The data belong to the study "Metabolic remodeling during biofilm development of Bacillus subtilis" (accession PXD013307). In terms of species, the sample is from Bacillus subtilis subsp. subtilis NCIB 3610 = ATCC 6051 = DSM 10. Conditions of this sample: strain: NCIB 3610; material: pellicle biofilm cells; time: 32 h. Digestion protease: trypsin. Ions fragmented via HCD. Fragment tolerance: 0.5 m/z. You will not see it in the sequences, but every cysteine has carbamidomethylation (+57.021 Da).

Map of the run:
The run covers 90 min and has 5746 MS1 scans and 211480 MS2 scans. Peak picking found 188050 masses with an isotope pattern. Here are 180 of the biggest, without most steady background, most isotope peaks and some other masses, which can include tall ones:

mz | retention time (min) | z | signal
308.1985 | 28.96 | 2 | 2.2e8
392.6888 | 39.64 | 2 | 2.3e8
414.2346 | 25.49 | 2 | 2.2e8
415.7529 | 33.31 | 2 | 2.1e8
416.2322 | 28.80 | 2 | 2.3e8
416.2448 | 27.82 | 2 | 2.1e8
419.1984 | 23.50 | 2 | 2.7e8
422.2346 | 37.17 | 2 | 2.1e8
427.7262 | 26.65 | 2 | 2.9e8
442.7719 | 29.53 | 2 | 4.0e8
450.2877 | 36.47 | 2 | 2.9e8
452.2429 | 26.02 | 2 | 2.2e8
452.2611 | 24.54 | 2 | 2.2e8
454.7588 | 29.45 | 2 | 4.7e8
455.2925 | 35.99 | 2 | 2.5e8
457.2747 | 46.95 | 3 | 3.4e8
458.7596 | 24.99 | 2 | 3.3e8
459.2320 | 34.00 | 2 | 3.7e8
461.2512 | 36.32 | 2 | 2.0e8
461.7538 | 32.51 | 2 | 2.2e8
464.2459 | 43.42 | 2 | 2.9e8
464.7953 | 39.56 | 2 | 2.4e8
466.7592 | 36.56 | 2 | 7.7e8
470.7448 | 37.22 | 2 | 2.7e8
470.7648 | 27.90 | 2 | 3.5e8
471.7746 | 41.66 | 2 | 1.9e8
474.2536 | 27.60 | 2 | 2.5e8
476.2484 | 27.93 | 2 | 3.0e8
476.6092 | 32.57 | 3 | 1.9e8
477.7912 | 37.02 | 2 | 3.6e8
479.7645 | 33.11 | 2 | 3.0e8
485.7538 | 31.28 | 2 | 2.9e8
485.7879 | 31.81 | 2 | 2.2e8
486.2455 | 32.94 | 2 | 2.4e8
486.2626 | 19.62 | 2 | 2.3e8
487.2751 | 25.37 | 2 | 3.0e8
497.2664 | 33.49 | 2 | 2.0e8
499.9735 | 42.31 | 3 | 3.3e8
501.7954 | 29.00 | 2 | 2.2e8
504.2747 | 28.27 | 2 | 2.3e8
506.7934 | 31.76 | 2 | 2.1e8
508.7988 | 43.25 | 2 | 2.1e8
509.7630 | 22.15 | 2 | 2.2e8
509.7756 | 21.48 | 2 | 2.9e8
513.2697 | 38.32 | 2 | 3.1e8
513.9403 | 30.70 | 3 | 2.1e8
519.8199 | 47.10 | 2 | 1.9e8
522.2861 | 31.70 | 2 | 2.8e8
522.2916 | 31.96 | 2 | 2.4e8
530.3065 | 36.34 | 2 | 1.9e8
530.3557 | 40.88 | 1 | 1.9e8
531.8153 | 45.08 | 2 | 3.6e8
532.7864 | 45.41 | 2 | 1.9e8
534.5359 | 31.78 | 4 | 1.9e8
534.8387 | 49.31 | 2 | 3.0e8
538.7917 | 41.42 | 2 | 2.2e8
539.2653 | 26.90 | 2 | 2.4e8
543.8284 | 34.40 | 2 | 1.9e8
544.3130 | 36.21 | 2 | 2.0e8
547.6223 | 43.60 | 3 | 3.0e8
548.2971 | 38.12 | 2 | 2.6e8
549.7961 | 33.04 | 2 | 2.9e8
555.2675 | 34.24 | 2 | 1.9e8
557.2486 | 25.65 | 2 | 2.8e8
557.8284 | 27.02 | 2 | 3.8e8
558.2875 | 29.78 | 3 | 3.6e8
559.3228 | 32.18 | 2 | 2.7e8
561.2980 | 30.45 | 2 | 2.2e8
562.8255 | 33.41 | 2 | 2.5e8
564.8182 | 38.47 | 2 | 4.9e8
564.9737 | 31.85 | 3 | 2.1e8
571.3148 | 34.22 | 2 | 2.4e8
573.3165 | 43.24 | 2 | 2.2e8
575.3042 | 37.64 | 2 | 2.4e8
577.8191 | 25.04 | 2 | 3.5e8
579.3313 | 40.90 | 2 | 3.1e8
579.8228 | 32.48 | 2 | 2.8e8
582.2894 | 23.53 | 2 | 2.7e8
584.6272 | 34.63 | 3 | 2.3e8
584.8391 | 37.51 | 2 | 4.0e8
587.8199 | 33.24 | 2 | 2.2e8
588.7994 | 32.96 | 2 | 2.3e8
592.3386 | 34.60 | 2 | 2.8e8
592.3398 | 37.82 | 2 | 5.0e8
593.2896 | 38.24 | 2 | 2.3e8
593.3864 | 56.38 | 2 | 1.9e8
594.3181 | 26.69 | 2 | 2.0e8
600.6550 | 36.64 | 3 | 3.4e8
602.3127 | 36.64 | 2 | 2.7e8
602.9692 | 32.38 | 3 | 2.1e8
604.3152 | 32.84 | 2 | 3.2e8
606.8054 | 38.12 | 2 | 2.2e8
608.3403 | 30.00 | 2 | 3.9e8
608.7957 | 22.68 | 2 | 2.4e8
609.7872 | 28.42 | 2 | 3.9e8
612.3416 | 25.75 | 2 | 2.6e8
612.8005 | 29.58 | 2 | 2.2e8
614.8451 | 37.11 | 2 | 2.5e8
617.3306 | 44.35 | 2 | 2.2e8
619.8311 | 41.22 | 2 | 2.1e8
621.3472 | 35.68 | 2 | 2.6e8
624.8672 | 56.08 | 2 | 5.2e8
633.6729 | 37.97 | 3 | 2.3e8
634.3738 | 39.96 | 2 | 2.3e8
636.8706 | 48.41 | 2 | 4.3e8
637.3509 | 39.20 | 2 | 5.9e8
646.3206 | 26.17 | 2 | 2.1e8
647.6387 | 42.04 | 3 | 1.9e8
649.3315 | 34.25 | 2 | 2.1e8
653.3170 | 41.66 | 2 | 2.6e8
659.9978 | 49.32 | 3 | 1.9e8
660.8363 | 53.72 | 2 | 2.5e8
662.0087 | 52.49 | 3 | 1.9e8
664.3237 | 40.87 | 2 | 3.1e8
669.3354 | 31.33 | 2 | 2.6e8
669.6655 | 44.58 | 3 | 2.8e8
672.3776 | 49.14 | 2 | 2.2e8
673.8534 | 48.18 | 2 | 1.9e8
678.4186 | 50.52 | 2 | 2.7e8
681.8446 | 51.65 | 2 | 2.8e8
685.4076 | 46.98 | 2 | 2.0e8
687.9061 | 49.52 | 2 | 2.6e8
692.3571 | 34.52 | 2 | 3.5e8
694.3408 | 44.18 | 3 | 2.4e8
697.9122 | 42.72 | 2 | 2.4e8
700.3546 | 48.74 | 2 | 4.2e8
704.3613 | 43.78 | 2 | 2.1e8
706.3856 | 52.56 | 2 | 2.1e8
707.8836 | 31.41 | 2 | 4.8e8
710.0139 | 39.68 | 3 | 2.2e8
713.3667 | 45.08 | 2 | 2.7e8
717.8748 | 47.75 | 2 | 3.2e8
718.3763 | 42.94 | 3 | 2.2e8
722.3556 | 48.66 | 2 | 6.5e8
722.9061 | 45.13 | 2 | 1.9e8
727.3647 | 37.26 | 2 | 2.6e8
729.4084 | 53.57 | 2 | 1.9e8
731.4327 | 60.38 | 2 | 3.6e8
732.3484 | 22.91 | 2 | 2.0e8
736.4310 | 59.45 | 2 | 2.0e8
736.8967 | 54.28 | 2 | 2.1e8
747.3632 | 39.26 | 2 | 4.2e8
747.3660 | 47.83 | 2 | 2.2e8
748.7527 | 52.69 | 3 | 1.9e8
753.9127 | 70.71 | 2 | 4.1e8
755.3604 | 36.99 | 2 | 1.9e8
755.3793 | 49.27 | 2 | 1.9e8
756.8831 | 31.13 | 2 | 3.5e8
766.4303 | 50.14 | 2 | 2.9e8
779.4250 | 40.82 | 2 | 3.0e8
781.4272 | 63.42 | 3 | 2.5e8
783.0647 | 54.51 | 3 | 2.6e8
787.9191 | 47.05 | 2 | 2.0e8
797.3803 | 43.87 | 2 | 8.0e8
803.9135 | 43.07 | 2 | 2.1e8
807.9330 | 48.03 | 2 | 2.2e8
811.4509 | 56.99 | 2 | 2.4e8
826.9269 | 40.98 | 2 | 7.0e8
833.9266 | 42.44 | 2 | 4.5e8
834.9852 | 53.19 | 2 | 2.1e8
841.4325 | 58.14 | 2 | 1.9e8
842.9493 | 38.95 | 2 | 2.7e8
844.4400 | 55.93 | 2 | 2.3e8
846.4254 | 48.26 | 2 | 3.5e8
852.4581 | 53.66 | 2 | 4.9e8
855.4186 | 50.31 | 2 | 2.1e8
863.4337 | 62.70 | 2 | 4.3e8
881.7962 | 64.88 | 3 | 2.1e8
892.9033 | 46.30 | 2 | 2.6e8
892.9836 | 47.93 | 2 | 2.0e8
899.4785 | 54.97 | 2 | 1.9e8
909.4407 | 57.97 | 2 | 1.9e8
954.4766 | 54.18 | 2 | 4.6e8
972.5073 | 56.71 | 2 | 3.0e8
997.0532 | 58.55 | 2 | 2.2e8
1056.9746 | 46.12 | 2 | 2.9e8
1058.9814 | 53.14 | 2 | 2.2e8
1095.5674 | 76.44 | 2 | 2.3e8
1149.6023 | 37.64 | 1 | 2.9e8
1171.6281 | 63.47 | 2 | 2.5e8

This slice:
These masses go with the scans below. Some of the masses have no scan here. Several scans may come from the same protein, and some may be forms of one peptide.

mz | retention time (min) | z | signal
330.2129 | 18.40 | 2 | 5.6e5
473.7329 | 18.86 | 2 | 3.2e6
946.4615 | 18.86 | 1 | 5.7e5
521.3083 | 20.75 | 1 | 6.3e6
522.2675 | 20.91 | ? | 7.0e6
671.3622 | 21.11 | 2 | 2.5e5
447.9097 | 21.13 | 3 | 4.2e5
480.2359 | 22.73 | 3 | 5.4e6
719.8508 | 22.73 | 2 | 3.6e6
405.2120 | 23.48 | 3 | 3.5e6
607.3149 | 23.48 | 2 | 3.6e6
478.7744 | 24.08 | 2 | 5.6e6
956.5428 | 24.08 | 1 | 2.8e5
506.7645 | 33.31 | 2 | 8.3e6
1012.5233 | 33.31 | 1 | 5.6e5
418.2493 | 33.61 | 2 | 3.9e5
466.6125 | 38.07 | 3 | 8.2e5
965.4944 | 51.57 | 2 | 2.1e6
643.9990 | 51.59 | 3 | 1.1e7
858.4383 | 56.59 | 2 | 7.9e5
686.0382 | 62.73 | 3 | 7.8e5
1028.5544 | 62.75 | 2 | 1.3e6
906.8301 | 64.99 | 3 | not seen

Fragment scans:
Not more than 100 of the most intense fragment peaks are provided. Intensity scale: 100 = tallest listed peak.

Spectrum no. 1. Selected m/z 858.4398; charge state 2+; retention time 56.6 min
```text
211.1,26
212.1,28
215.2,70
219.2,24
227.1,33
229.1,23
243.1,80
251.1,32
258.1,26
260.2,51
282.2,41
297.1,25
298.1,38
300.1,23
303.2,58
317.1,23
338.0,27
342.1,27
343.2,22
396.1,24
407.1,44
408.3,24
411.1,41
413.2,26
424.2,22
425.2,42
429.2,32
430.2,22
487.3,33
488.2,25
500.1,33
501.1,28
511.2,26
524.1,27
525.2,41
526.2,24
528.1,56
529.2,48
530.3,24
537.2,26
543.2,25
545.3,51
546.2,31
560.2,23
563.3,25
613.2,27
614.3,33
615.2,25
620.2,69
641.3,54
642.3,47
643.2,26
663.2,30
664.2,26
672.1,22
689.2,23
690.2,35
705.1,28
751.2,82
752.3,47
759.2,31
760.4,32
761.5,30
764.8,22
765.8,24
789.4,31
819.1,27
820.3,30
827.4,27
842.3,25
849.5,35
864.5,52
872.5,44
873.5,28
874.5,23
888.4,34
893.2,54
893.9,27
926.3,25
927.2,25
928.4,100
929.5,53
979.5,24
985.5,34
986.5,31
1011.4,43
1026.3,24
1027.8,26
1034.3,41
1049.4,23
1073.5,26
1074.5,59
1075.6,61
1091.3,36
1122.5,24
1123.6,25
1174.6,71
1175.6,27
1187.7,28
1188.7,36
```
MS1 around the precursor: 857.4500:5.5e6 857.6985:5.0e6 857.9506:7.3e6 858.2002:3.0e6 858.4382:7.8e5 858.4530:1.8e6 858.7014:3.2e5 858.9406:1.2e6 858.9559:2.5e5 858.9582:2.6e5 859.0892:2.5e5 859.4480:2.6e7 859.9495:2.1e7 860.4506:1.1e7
Assigned peaks: 215.2 [a2], 243.1 [b2], 425.2 [b4-H2O], 563.3 [y5], 620.2 [y6], 751.2 [y7], 752.3 [y7 M+1], 849.5 [p-H2O(2+)], 864.5 [y8], 1011.4 [y9], 1174.6 [y10], 1175.6 [y10 M+1]
Rank 1: ELLSVYFIMGSNNTK - 95%
Protein: Thiamine-phosphate synthase (thiE, P39594)

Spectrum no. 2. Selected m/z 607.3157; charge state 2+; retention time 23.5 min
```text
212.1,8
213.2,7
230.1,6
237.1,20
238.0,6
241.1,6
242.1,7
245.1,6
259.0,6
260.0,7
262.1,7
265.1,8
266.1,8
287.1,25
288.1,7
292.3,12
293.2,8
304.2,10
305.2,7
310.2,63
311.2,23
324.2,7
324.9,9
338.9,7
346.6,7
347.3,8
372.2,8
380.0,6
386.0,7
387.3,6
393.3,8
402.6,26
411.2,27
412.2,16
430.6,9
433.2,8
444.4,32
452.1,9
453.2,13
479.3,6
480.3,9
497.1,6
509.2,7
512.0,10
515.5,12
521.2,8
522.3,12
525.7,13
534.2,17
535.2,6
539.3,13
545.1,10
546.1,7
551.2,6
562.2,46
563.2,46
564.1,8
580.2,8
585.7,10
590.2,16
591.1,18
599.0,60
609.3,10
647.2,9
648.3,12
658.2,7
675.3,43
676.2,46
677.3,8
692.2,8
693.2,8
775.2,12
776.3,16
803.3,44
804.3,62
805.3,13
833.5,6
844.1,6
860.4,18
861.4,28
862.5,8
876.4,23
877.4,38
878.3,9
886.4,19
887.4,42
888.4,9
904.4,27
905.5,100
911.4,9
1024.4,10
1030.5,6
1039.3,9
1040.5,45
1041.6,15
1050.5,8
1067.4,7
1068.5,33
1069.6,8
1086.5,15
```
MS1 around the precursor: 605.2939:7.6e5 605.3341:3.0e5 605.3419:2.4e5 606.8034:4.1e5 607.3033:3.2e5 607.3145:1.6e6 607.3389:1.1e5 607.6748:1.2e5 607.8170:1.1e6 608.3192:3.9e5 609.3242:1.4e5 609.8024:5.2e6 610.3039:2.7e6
Assigned peaks: 287.1 [b2-NH3], 304.2 [b2], 310.2 [y2], 411.2 [y3], 433.2 [b3], 521.2 [y4-H2O], 539.3 [y4], 545.1 [b4-NH3], 562.2 [b4], 658.2 [b5-NH3], 675.3 [b5], 803.3 [b6], 876.4 [a7], 886.4 [b7-H2O], 887.4 [b7-NH3], 888.4 [b7-NH3 M+1], 904.4 [b7], 1050.5 [b8-NH3], 1067.4 [b8]
Rank 1: FREEIQTYK - 99%
Protein: Thiamine-phosphate synthase (thiE, P39594)

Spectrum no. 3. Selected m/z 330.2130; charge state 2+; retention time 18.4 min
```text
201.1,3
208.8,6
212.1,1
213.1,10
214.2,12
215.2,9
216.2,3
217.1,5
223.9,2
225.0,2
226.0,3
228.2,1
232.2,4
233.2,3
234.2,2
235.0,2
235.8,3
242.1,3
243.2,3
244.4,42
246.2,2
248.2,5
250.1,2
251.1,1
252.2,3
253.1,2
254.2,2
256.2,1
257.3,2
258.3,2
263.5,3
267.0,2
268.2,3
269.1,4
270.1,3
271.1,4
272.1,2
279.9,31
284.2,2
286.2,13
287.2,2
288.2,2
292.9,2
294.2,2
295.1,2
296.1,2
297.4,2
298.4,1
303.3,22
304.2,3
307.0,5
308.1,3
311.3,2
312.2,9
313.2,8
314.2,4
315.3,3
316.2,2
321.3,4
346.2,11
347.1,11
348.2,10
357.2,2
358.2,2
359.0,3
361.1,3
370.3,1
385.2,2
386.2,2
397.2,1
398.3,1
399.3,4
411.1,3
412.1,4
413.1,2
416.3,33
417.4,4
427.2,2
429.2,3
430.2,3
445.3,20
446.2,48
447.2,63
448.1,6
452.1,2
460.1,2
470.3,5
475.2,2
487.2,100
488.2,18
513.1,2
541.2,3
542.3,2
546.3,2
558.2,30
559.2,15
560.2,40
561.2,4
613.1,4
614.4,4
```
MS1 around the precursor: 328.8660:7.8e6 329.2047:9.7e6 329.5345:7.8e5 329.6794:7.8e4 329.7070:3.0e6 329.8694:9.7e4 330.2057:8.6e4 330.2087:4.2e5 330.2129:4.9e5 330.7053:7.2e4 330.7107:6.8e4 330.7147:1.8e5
Assigned peaks: none made
Rank 1: unassigned

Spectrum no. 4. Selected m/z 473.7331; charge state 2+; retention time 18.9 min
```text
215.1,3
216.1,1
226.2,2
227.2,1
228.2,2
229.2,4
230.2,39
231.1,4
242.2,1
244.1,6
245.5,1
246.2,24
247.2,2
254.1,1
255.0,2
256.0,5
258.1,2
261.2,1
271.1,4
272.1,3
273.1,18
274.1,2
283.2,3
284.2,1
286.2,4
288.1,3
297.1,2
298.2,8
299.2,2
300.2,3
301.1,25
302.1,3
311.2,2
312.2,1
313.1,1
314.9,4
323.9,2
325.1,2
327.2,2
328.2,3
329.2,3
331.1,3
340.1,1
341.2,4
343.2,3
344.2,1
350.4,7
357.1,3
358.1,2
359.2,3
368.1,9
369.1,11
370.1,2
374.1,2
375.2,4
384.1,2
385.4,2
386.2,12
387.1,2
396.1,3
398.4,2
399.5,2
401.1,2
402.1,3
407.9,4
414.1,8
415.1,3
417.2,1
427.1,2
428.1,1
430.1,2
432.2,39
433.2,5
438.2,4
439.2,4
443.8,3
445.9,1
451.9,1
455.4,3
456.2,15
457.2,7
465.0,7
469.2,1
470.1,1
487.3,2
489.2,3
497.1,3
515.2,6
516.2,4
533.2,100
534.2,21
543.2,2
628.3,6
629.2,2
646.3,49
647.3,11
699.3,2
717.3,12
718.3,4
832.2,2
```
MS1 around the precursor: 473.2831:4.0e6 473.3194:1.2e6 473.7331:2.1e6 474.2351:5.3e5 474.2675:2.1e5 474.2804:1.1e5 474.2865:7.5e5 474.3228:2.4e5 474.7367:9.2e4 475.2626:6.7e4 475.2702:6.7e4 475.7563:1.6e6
Assigned peaks: 230.2 [b3], 246.2 [y2], 273.1 [a4], 283.2 [b4-H2O], 301.1 [b4], 375.2 [y3], 386.2 [a5], 396.1 [b5-H2O], 414.1 [b5], 432.2 [y4], 433.2 [y4 M+1], 497.1 [b6-H2O], 533.2 [y5], 534.2 [y5 M+1], 628.3 [y6-H2O], 629.2 [y6-H2O M+1], 646.3 [y6], 647.3 [y6 M+1], 717.3 [y7], 718.3 [y7 M+1]
Rank 1: GGDALTGEAR - 99%
Protein: Thiamine-phosphate synthase (thiE, P39594)

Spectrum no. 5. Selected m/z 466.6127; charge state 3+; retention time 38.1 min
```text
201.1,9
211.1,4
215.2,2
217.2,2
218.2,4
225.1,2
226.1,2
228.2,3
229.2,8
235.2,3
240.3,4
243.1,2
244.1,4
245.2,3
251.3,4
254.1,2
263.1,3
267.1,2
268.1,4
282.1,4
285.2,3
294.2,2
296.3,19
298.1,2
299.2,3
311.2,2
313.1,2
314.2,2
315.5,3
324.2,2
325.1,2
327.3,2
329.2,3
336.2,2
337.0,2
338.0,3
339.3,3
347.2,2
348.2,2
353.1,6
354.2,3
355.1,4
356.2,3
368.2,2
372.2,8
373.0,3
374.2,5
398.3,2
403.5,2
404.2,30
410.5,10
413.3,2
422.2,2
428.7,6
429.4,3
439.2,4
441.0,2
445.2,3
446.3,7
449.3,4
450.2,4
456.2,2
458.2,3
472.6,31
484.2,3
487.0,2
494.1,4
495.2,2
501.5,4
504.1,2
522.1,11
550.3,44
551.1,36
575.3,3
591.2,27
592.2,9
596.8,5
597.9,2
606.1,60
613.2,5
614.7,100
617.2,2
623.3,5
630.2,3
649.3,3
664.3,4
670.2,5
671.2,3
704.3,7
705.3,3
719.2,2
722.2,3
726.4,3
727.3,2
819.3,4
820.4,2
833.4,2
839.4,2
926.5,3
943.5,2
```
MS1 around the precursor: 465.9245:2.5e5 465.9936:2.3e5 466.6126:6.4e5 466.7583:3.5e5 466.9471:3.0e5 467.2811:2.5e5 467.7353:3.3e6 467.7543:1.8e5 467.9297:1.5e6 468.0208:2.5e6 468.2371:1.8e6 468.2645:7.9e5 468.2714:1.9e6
Assigned peaks: 299.2 [b3], 404.2 [y11-H2O(3+) or y11-NH3(3+)], 472.6 [y8(2+)], 522.1 [y9(2+)], 550.3 [y10(2+)], 614.7 [y11(2+)]
Rank 1: AVQGVSLIEAVRR - 99%
Protein: Thiamine-phosphate synthase (thiE, P39594)

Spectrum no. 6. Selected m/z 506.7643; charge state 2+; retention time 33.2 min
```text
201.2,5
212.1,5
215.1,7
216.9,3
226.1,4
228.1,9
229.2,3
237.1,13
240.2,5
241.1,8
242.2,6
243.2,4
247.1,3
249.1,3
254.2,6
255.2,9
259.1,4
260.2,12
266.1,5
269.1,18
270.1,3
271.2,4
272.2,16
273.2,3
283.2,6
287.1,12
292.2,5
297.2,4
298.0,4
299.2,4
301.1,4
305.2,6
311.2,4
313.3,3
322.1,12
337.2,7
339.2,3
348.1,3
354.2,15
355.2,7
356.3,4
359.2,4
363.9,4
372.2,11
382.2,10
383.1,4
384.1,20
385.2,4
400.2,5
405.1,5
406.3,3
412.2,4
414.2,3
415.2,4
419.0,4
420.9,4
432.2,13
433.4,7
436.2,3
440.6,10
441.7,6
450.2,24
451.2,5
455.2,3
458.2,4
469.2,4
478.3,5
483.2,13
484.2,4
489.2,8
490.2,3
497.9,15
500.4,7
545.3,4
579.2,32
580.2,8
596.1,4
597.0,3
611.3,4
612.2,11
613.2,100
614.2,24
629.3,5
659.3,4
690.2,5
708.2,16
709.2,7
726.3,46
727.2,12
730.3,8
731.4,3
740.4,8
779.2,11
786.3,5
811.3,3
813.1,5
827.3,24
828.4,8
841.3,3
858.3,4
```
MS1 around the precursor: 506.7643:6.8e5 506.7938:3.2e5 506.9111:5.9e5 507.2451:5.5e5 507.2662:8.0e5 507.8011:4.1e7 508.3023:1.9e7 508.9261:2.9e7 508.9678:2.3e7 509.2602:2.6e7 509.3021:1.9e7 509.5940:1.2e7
Assigned peaks: 269.1 [b4-H2O], 287.1 [b4], 322.1 [y2], 372.2 [a5], 382.2 [b5-H2O], 383.1 [b5-H2O M+1], 400.2 [b5], 432.2 [y3-H2O], 450.2 [y3], 451.2 [y3 M+1], 497.9 [p-H2O(2+)], 613.2 [y4], 614.2 [y4 M+1], 726.3 [y5], 727.2 [y5 M+1], 827.3 [y6], 828.4 [y6 M+1]
Rank 1: GGATLYQFR - 99%
Protein: Thiamine-phosphate synthase (thiE, P39594)

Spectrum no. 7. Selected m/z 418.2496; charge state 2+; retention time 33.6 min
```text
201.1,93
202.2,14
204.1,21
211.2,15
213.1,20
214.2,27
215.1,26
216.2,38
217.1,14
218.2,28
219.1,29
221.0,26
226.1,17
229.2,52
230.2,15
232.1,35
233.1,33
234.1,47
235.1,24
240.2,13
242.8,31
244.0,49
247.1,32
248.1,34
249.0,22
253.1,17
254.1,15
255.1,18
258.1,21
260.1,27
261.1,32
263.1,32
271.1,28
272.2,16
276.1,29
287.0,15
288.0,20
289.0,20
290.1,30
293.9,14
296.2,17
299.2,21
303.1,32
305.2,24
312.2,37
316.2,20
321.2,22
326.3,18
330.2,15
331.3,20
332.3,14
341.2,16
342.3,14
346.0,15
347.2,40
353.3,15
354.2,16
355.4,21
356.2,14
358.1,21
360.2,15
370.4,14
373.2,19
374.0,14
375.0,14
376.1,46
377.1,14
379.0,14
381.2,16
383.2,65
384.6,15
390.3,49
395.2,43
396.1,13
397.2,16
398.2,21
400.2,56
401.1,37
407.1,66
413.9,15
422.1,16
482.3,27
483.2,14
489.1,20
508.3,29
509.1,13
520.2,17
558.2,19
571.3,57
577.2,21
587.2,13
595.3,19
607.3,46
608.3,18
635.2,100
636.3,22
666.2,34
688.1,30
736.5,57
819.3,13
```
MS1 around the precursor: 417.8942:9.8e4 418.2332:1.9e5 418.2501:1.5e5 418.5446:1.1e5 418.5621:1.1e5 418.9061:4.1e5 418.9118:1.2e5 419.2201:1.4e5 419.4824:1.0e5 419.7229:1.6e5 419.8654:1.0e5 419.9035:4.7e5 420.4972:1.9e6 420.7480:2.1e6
Assigned peaks: 201.1 [a2], 211.2 [b2-H2O], 229.2 [b2], 248.1 [y2], 395.2 [y3], 396.1 [y3 M+1], 508.3 [y4], 509.1 [y4 M+1], 607.3 [y5], 608.3 [y5 M+1], 736.5 [y6]
Rank 1: VEVIFTK - 75% or none of these - 25%
Protein: Uncharacterized protein YacP (yacP, P37574), if the peptide is right

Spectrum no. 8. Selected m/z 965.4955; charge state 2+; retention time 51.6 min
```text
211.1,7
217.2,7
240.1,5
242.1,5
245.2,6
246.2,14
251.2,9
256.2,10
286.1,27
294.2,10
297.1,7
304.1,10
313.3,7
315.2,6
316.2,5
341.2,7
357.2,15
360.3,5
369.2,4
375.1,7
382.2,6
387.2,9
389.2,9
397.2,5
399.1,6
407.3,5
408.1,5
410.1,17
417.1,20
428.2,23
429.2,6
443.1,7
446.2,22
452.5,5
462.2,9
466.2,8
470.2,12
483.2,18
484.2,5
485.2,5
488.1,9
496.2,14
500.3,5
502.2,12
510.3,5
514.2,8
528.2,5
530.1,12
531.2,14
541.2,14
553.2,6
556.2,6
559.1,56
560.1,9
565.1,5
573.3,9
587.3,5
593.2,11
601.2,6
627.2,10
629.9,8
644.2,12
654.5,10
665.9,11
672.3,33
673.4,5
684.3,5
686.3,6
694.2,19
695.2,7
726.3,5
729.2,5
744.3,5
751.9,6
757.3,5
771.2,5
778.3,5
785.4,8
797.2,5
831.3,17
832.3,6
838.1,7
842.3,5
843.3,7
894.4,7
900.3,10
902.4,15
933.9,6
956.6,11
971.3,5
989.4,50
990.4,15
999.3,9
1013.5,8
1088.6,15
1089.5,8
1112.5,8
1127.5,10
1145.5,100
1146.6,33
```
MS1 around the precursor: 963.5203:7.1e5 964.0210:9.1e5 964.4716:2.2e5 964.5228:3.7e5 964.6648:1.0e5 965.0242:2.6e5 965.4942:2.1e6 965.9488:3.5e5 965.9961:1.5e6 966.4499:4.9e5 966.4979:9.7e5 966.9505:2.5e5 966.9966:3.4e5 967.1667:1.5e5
Assigned peaks: 246.2 [y2], 256.2 [b3], 313.3 [b4], 357.2 [y3-H2O], 375.1 [y3], 410.1 [b5-H2O], 428.2 [b5], 429.2 [b5 M+1], 462.2 [y4], 531.2 [a6], 541.2 [b6-H2O], 559.1 [b6], 560.1 [b6 M+1], 573.3 [y11(2+)], 593.2 [y5], 629.9 [y12(2+)], 644.2 [a7], 672.3 [b7], 673.4 [b7 M+1], 686.3 [y13(2+)], 694.2 [y6], 695.2 [y6 M+1], 751.9 [y14(2+)], 757.3 [a8], 785.4 [b8], 831.3 [y7], 832.3 [y7 M+1], 842.3 [b9], 902.4 [y8], 956.6 [p-H2O(2+)], 989.4 [y9], 990.4 [y9 M+1], 1088.6 [y10], 1089.5 [y10 M+1], 1127.5 [y11-H2O], 1145.5 [y11], 1146.6 [y11 M+1]
Rank 1: AAIGDMILGVSAHTMSEVK - 99%
Protein: Thiamine-phosphate synthase (thiE, P39594)

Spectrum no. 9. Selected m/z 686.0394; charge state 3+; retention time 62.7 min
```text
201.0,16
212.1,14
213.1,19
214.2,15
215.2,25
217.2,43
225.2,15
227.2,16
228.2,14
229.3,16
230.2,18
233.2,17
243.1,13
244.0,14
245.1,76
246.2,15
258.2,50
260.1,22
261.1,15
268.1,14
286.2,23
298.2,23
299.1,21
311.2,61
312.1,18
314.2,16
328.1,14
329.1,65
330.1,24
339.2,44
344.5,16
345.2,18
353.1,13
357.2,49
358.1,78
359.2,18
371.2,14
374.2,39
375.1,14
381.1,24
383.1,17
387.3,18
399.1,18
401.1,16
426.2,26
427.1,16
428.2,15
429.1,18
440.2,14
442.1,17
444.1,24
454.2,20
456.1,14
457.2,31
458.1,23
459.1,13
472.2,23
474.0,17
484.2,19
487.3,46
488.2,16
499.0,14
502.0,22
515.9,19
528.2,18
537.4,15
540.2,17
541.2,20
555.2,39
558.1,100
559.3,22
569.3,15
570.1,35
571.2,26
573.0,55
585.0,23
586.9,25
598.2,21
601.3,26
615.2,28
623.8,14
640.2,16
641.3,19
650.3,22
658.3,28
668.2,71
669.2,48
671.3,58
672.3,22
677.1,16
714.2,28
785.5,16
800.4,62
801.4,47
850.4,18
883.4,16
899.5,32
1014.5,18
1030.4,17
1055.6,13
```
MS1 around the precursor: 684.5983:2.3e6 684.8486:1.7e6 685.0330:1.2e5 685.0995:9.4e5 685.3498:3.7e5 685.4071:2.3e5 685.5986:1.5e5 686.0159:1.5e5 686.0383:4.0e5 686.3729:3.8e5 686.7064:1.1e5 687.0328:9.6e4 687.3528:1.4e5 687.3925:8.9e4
Assigned peaks: 201.0 [b2], 230.2 [a3], 258.2 [b3], 260.1 [y2], 339.2 [b4-H2O], 357.2 [b4], 374.2 [y3], 375.1 [y3 M+1], 454.2 [b5], 487.3 [y4], 488.2 [y4 M+1], 558.1 [y5], 559.3 [y5 M+1], 601.3 [b6], 671.3 [y6], 672.3 [y6 M+1], 714.2 [b7], 785.5 [b15(2+) or a8], 800.4 [y7], 850.4 [y15(2+)], 899.5 [y8], 1014.5 [y9]
Rank 1: EAGVPFIVNDDVELALNLK - 99%
Protein: Thiamine-phosphate synthase (thiE, P39594)

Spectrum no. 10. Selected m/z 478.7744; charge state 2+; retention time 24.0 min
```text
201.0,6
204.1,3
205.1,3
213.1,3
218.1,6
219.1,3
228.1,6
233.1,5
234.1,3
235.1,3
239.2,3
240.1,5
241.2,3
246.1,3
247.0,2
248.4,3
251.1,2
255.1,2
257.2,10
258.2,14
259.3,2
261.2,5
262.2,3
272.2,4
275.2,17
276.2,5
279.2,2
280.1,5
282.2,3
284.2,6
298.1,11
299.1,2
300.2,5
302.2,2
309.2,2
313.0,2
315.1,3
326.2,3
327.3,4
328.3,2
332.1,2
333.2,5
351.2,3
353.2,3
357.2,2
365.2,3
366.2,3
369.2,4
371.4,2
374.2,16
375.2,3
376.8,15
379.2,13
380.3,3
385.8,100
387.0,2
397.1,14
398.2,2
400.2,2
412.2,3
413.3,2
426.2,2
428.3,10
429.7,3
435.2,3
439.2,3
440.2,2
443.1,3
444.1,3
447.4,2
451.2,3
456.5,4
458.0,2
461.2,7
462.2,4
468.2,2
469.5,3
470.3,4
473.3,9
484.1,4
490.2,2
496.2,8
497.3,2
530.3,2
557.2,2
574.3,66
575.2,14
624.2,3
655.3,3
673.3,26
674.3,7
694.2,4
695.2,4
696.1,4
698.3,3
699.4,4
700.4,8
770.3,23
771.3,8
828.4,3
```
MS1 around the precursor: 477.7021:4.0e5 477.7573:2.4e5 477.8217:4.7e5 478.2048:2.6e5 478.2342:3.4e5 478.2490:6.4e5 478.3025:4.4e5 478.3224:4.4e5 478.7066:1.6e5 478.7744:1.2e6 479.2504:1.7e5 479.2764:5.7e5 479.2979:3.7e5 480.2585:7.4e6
Assigned peaks: 257.2 [y2-H2O], 258.2 [y2-NH3], 275.2 [y2], 284.2 [b3], 365.2 [b4-H2O], 374.2 [y3], 375.2 [y3 M+1], 376.8 [y7-H2O(2+)], 385.8 [y7(2+)], 473.3 [y4], 484.1 [b5], 574.3 [y5], 575.2 [y5 M+1], 673.3 [y6], 674.3 [y6 M+1], 770.3 [y7], 771.3 [y7 M+1]
Rank 1: ADPVTVVQK - 99%
Protein: Thiamine-phosphate synthase (thiE, P39594)

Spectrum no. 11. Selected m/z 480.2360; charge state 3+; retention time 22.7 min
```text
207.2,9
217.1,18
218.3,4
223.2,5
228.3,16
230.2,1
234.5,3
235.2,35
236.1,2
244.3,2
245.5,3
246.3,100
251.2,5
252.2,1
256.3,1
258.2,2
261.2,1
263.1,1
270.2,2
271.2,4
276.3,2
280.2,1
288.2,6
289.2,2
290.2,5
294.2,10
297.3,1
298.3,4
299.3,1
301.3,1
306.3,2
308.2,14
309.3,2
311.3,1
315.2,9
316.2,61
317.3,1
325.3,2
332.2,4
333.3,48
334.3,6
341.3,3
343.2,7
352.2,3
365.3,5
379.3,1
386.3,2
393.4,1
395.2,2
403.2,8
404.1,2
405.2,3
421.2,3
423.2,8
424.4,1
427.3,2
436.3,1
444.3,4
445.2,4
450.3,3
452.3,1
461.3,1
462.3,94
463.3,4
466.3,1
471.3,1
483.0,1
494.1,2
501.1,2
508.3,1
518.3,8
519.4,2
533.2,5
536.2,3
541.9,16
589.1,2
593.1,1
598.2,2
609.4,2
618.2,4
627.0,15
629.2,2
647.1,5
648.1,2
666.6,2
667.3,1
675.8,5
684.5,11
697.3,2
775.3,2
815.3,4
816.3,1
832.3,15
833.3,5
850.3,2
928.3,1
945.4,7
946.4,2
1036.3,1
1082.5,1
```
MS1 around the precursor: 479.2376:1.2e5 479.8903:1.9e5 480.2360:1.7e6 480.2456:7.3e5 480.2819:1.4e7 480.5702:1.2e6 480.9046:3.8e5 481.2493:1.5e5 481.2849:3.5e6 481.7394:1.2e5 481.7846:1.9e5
Assigned peaks: 315.2 [y3-NH3], 332.2 [y3], 403.2 [y4], 404.1 [y4 M+1], 518.3 [y5], 519.4 [y5 M+1], 541.9 [y10(2+)], 627.0 [y12(2+)], 684.5 [y13(2+)], 832.3 [y8], 833.3 [y8 M+1], 945.4 [y9], 946.4 [y9 M+1]
Rank 1: ADGIHIGQEDANAK - 99%
Protein: Thiamine-phosphate synthase (thiE, P39594)

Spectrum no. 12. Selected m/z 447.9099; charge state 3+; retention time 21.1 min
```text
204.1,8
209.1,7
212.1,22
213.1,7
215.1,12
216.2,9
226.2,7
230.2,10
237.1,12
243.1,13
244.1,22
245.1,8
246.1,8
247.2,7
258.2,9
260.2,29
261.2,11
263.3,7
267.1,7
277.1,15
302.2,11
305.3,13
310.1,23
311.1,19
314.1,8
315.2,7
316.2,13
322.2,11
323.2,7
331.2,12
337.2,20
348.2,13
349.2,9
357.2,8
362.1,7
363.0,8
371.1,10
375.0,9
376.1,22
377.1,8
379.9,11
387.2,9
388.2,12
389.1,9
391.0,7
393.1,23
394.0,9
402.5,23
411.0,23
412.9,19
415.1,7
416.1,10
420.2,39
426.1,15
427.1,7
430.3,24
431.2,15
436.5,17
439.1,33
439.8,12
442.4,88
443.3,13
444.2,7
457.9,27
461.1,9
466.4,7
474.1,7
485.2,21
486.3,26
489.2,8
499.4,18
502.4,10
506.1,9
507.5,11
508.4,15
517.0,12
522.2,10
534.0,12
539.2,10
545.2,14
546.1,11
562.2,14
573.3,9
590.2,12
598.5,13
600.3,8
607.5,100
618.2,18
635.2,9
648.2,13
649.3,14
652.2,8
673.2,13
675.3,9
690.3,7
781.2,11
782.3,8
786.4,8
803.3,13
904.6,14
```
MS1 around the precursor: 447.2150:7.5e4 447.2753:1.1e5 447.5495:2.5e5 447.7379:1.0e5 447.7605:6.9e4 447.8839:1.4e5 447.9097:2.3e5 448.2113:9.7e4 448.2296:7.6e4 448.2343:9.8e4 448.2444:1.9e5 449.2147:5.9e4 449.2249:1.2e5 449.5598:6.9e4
Compared with scan 2, this peptide measures about 128.09 Da heavier. Shared peaks include that scan's y2 and y4. Shifted by that mass: that scan's b4 to 690.3 (b5 here), b5 to 803.3 (b6 here).
Assigned peaks: 258.2 [b2-H2O], 310.1 [y2], 402.5 [b6(2+)], 466.4 [b7(2+)], 517.0 [b8(2+)], 534.0 [y8(2+)], 539.2 [y4], 598.5 [b9(2+) or y9-H2O(2+)], 607.5 [y9(2+)], 690.3 [b5], 803.3 [b6]
Rank 1: KFREEIQTYK - 99%
Protein: Thiamine-phosphate synthase (thiE, P39594)

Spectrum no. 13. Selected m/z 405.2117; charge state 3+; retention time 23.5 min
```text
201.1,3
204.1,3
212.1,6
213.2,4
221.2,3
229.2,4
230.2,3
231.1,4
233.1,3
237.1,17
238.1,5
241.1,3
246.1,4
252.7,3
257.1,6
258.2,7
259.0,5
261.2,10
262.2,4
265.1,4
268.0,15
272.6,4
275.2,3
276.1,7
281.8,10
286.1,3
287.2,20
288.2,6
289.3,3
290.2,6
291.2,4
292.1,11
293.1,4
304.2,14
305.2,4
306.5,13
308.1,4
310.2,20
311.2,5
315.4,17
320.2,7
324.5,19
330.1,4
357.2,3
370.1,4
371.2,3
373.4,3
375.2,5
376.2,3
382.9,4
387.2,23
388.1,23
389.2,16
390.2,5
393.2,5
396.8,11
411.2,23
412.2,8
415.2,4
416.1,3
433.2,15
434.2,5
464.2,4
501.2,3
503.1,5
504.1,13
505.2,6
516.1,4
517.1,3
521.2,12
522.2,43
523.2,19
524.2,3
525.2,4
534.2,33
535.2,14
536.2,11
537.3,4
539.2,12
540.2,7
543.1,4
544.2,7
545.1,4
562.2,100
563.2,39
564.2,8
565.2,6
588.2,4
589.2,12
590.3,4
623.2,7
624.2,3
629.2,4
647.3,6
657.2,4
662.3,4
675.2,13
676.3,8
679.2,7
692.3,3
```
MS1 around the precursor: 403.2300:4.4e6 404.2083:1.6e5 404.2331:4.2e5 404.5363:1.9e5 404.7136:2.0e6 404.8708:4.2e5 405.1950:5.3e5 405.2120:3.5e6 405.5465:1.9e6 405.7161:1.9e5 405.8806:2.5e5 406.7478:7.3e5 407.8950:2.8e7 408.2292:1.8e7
Same neutral mass as scan 2, in a different charge state and at about the same time. The peaks in common include scan 2's b2, b3, b4, b5, y2, y3 and y4.
Assigned peaks: 281.8 [b4(2+)], 287.2 [b2-NH3], 292.1 [y2-H2O], 304.2 [b2], 310.2 [y2], 411.2 [y3], 412.2 [y3 M+1], 433.2 [b3], 434.2 [b3 M+1], 534.2 [b8(2+) or y8(2+)], 539.2 [y4], 562.2 [b4], 563.2 [b4 M+1], 675.2 [b5]
Rank 1: FREEIQTYK - 99%
Protein: Thiamine-phosphate synthase (thiE, P39594)

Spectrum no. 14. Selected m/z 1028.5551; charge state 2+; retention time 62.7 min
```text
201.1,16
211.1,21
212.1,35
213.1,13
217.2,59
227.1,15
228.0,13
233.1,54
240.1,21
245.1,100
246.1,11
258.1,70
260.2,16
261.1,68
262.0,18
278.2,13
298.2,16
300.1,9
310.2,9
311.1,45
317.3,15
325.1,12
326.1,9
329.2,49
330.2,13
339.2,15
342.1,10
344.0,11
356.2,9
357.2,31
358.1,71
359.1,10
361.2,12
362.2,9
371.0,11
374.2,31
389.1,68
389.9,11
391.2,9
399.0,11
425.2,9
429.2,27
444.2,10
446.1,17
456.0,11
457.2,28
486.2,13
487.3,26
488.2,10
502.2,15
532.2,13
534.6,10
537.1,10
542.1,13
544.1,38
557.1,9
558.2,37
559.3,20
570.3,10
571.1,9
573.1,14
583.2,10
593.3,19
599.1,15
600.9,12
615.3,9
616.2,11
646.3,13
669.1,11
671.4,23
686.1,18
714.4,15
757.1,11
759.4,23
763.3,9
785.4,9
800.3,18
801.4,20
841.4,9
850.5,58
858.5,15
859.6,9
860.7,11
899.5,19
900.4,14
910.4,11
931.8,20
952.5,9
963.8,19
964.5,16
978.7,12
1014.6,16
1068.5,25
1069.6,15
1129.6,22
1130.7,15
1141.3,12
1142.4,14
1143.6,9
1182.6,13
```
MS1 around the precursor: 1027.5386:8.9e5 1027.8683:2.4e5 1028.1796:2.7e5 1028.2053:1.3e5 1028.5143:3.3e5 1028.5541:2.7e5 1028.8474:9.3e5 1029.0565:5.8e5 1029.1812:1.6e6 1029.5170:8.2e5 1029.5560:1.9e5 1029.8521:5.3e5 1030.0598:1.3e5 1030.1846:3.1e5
The same neutral mass as scan 9, in a different charge state and at about the same time. The peaks in common include scan 9's y3, y4, y5, y6, y7, y8, y9 and y15(2+).
Assigned peaks: 201.1 [b2], 240.1 [b3-H2O], 258.1 [b3], 260.2 [y2], 329.2 [a4], 339.2 [b4-H2O], 356.2 [y3-H2O], 357.2 [b4], 374.2 [y3], 487.3 [y4], 488.2 [y4 M+1], 558.2 [y5], 583.2 [b6-H2O], 671.4 [y6], 714.4 [b7], 800.3 [y7], 850.5 [y15(2+)], 899.5 [y8], 900.4 [y8 M+1], 1014.6 [y9], 1129.6 [y10], 1130.7 [y10 M+1]
Rank 1: EAGVPFIVNDDVELALNLK - 99%
Protein: Thiamine-phosphate synthase (thiE, P39594)

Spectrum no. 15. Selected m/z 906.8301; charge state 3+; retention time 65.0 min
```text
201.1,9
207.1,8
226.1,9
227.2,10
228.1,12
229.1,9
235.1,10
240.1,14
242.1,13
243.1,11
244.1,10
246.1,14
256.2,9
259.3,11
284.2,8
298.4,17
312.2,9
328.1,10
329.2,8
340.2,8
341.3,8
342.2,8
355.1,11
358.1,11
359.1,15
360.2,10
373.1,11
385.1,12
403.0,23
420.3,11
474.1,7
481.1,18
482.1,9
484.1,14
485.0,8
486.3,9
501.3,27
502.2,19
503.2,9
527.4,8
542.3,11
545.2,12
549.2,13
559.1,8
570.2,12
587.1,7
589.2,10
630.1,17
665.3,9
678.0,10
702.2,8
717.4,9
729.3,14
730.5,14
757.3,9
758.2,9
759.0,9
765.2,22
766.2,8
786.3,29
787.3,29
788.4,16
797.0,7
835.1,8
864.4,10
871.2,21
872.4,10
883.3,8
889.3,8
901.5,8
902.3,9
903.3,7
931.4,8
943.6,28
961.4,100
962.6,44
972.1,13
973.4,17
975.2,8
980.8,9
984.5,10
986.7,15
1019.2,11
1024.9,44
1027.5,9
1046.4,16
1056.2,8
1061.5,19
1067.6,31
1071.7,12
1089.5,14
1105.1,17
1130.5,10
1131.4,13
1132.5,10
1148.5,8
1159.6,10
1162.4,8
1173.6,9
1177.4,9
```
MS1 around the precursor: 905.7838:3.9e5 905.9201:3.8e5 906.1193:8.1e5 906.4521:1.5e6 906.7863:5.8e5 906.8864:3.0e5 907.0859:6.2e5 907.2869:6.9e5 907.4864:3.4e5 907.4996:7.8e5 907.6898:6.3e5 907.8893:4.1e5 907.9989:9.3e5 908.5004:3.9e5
Assigned peaks: none made
Rank 1: no confident match

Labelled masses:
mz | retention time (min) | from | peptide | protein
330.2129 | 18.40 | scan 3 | no label | -
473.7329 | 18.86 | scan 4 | GGDALTGEAR | thiE
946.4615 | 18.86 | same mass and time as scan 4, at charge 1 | GGDALTGEAR | thiE
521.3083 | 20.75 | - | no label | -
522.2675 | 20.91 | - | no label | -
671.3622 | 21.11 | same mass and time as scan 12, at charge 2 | KFREEIQTYK | thiE
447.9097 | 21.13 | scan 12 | KFREEIQTYK | thiE
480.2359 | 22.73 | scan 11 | ADGIHIGQEDANAK | thiE
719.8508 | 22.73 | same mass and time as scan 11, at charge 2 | ADGIHIGQEDANAK | thiE
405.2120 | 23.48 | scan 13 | FREEIQTYK | thiE
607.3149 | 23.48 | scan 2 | FREEIQTYK | thiE
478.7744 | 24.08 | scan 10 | ADPVTVVQK | thiE
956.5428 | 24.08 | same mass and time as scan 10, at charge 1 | ADPVTVVQK | thiE
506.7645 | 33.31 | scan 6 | GGATLYQFR | thiE
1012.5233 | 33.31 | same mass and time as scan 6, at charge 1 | GGATLYQFR | thiE
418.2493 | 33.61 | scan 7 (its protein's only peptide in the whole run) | VEVIFTK (uncertain) | yacP, if the peptide is right (rests on one peptide)
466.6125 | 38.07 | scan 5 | AVQGVSLIEAVRR | thiE
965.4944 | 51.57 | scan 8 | AAIGDMILGVSAHTMSEVK | thiE
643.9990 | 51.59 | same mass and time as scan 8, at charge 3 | AAIGDMILGVSAHTMSEVK | thiE
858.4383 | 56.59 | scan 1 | ELLSVYFIMGSNNTK | thiE
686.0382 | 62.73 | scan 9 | EAGVPFIVNDDVELALNLK | thiE
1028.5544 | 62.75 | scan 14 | EAGVPFIVNDDVELALNLK | thiE
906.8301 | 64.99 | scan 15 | no label | -

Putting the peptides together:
- Scans 1, 2, 4, 5, 6, 8, 9, 10, 11, 12, 13 and 14: 10 peptides of Thiamine-phosphate synthase (thiE, P39594). These scans cover residues 11-34, 38-46, 49-58, 71-103, 107-125, 151-163 and 210-219 of its 222 residues.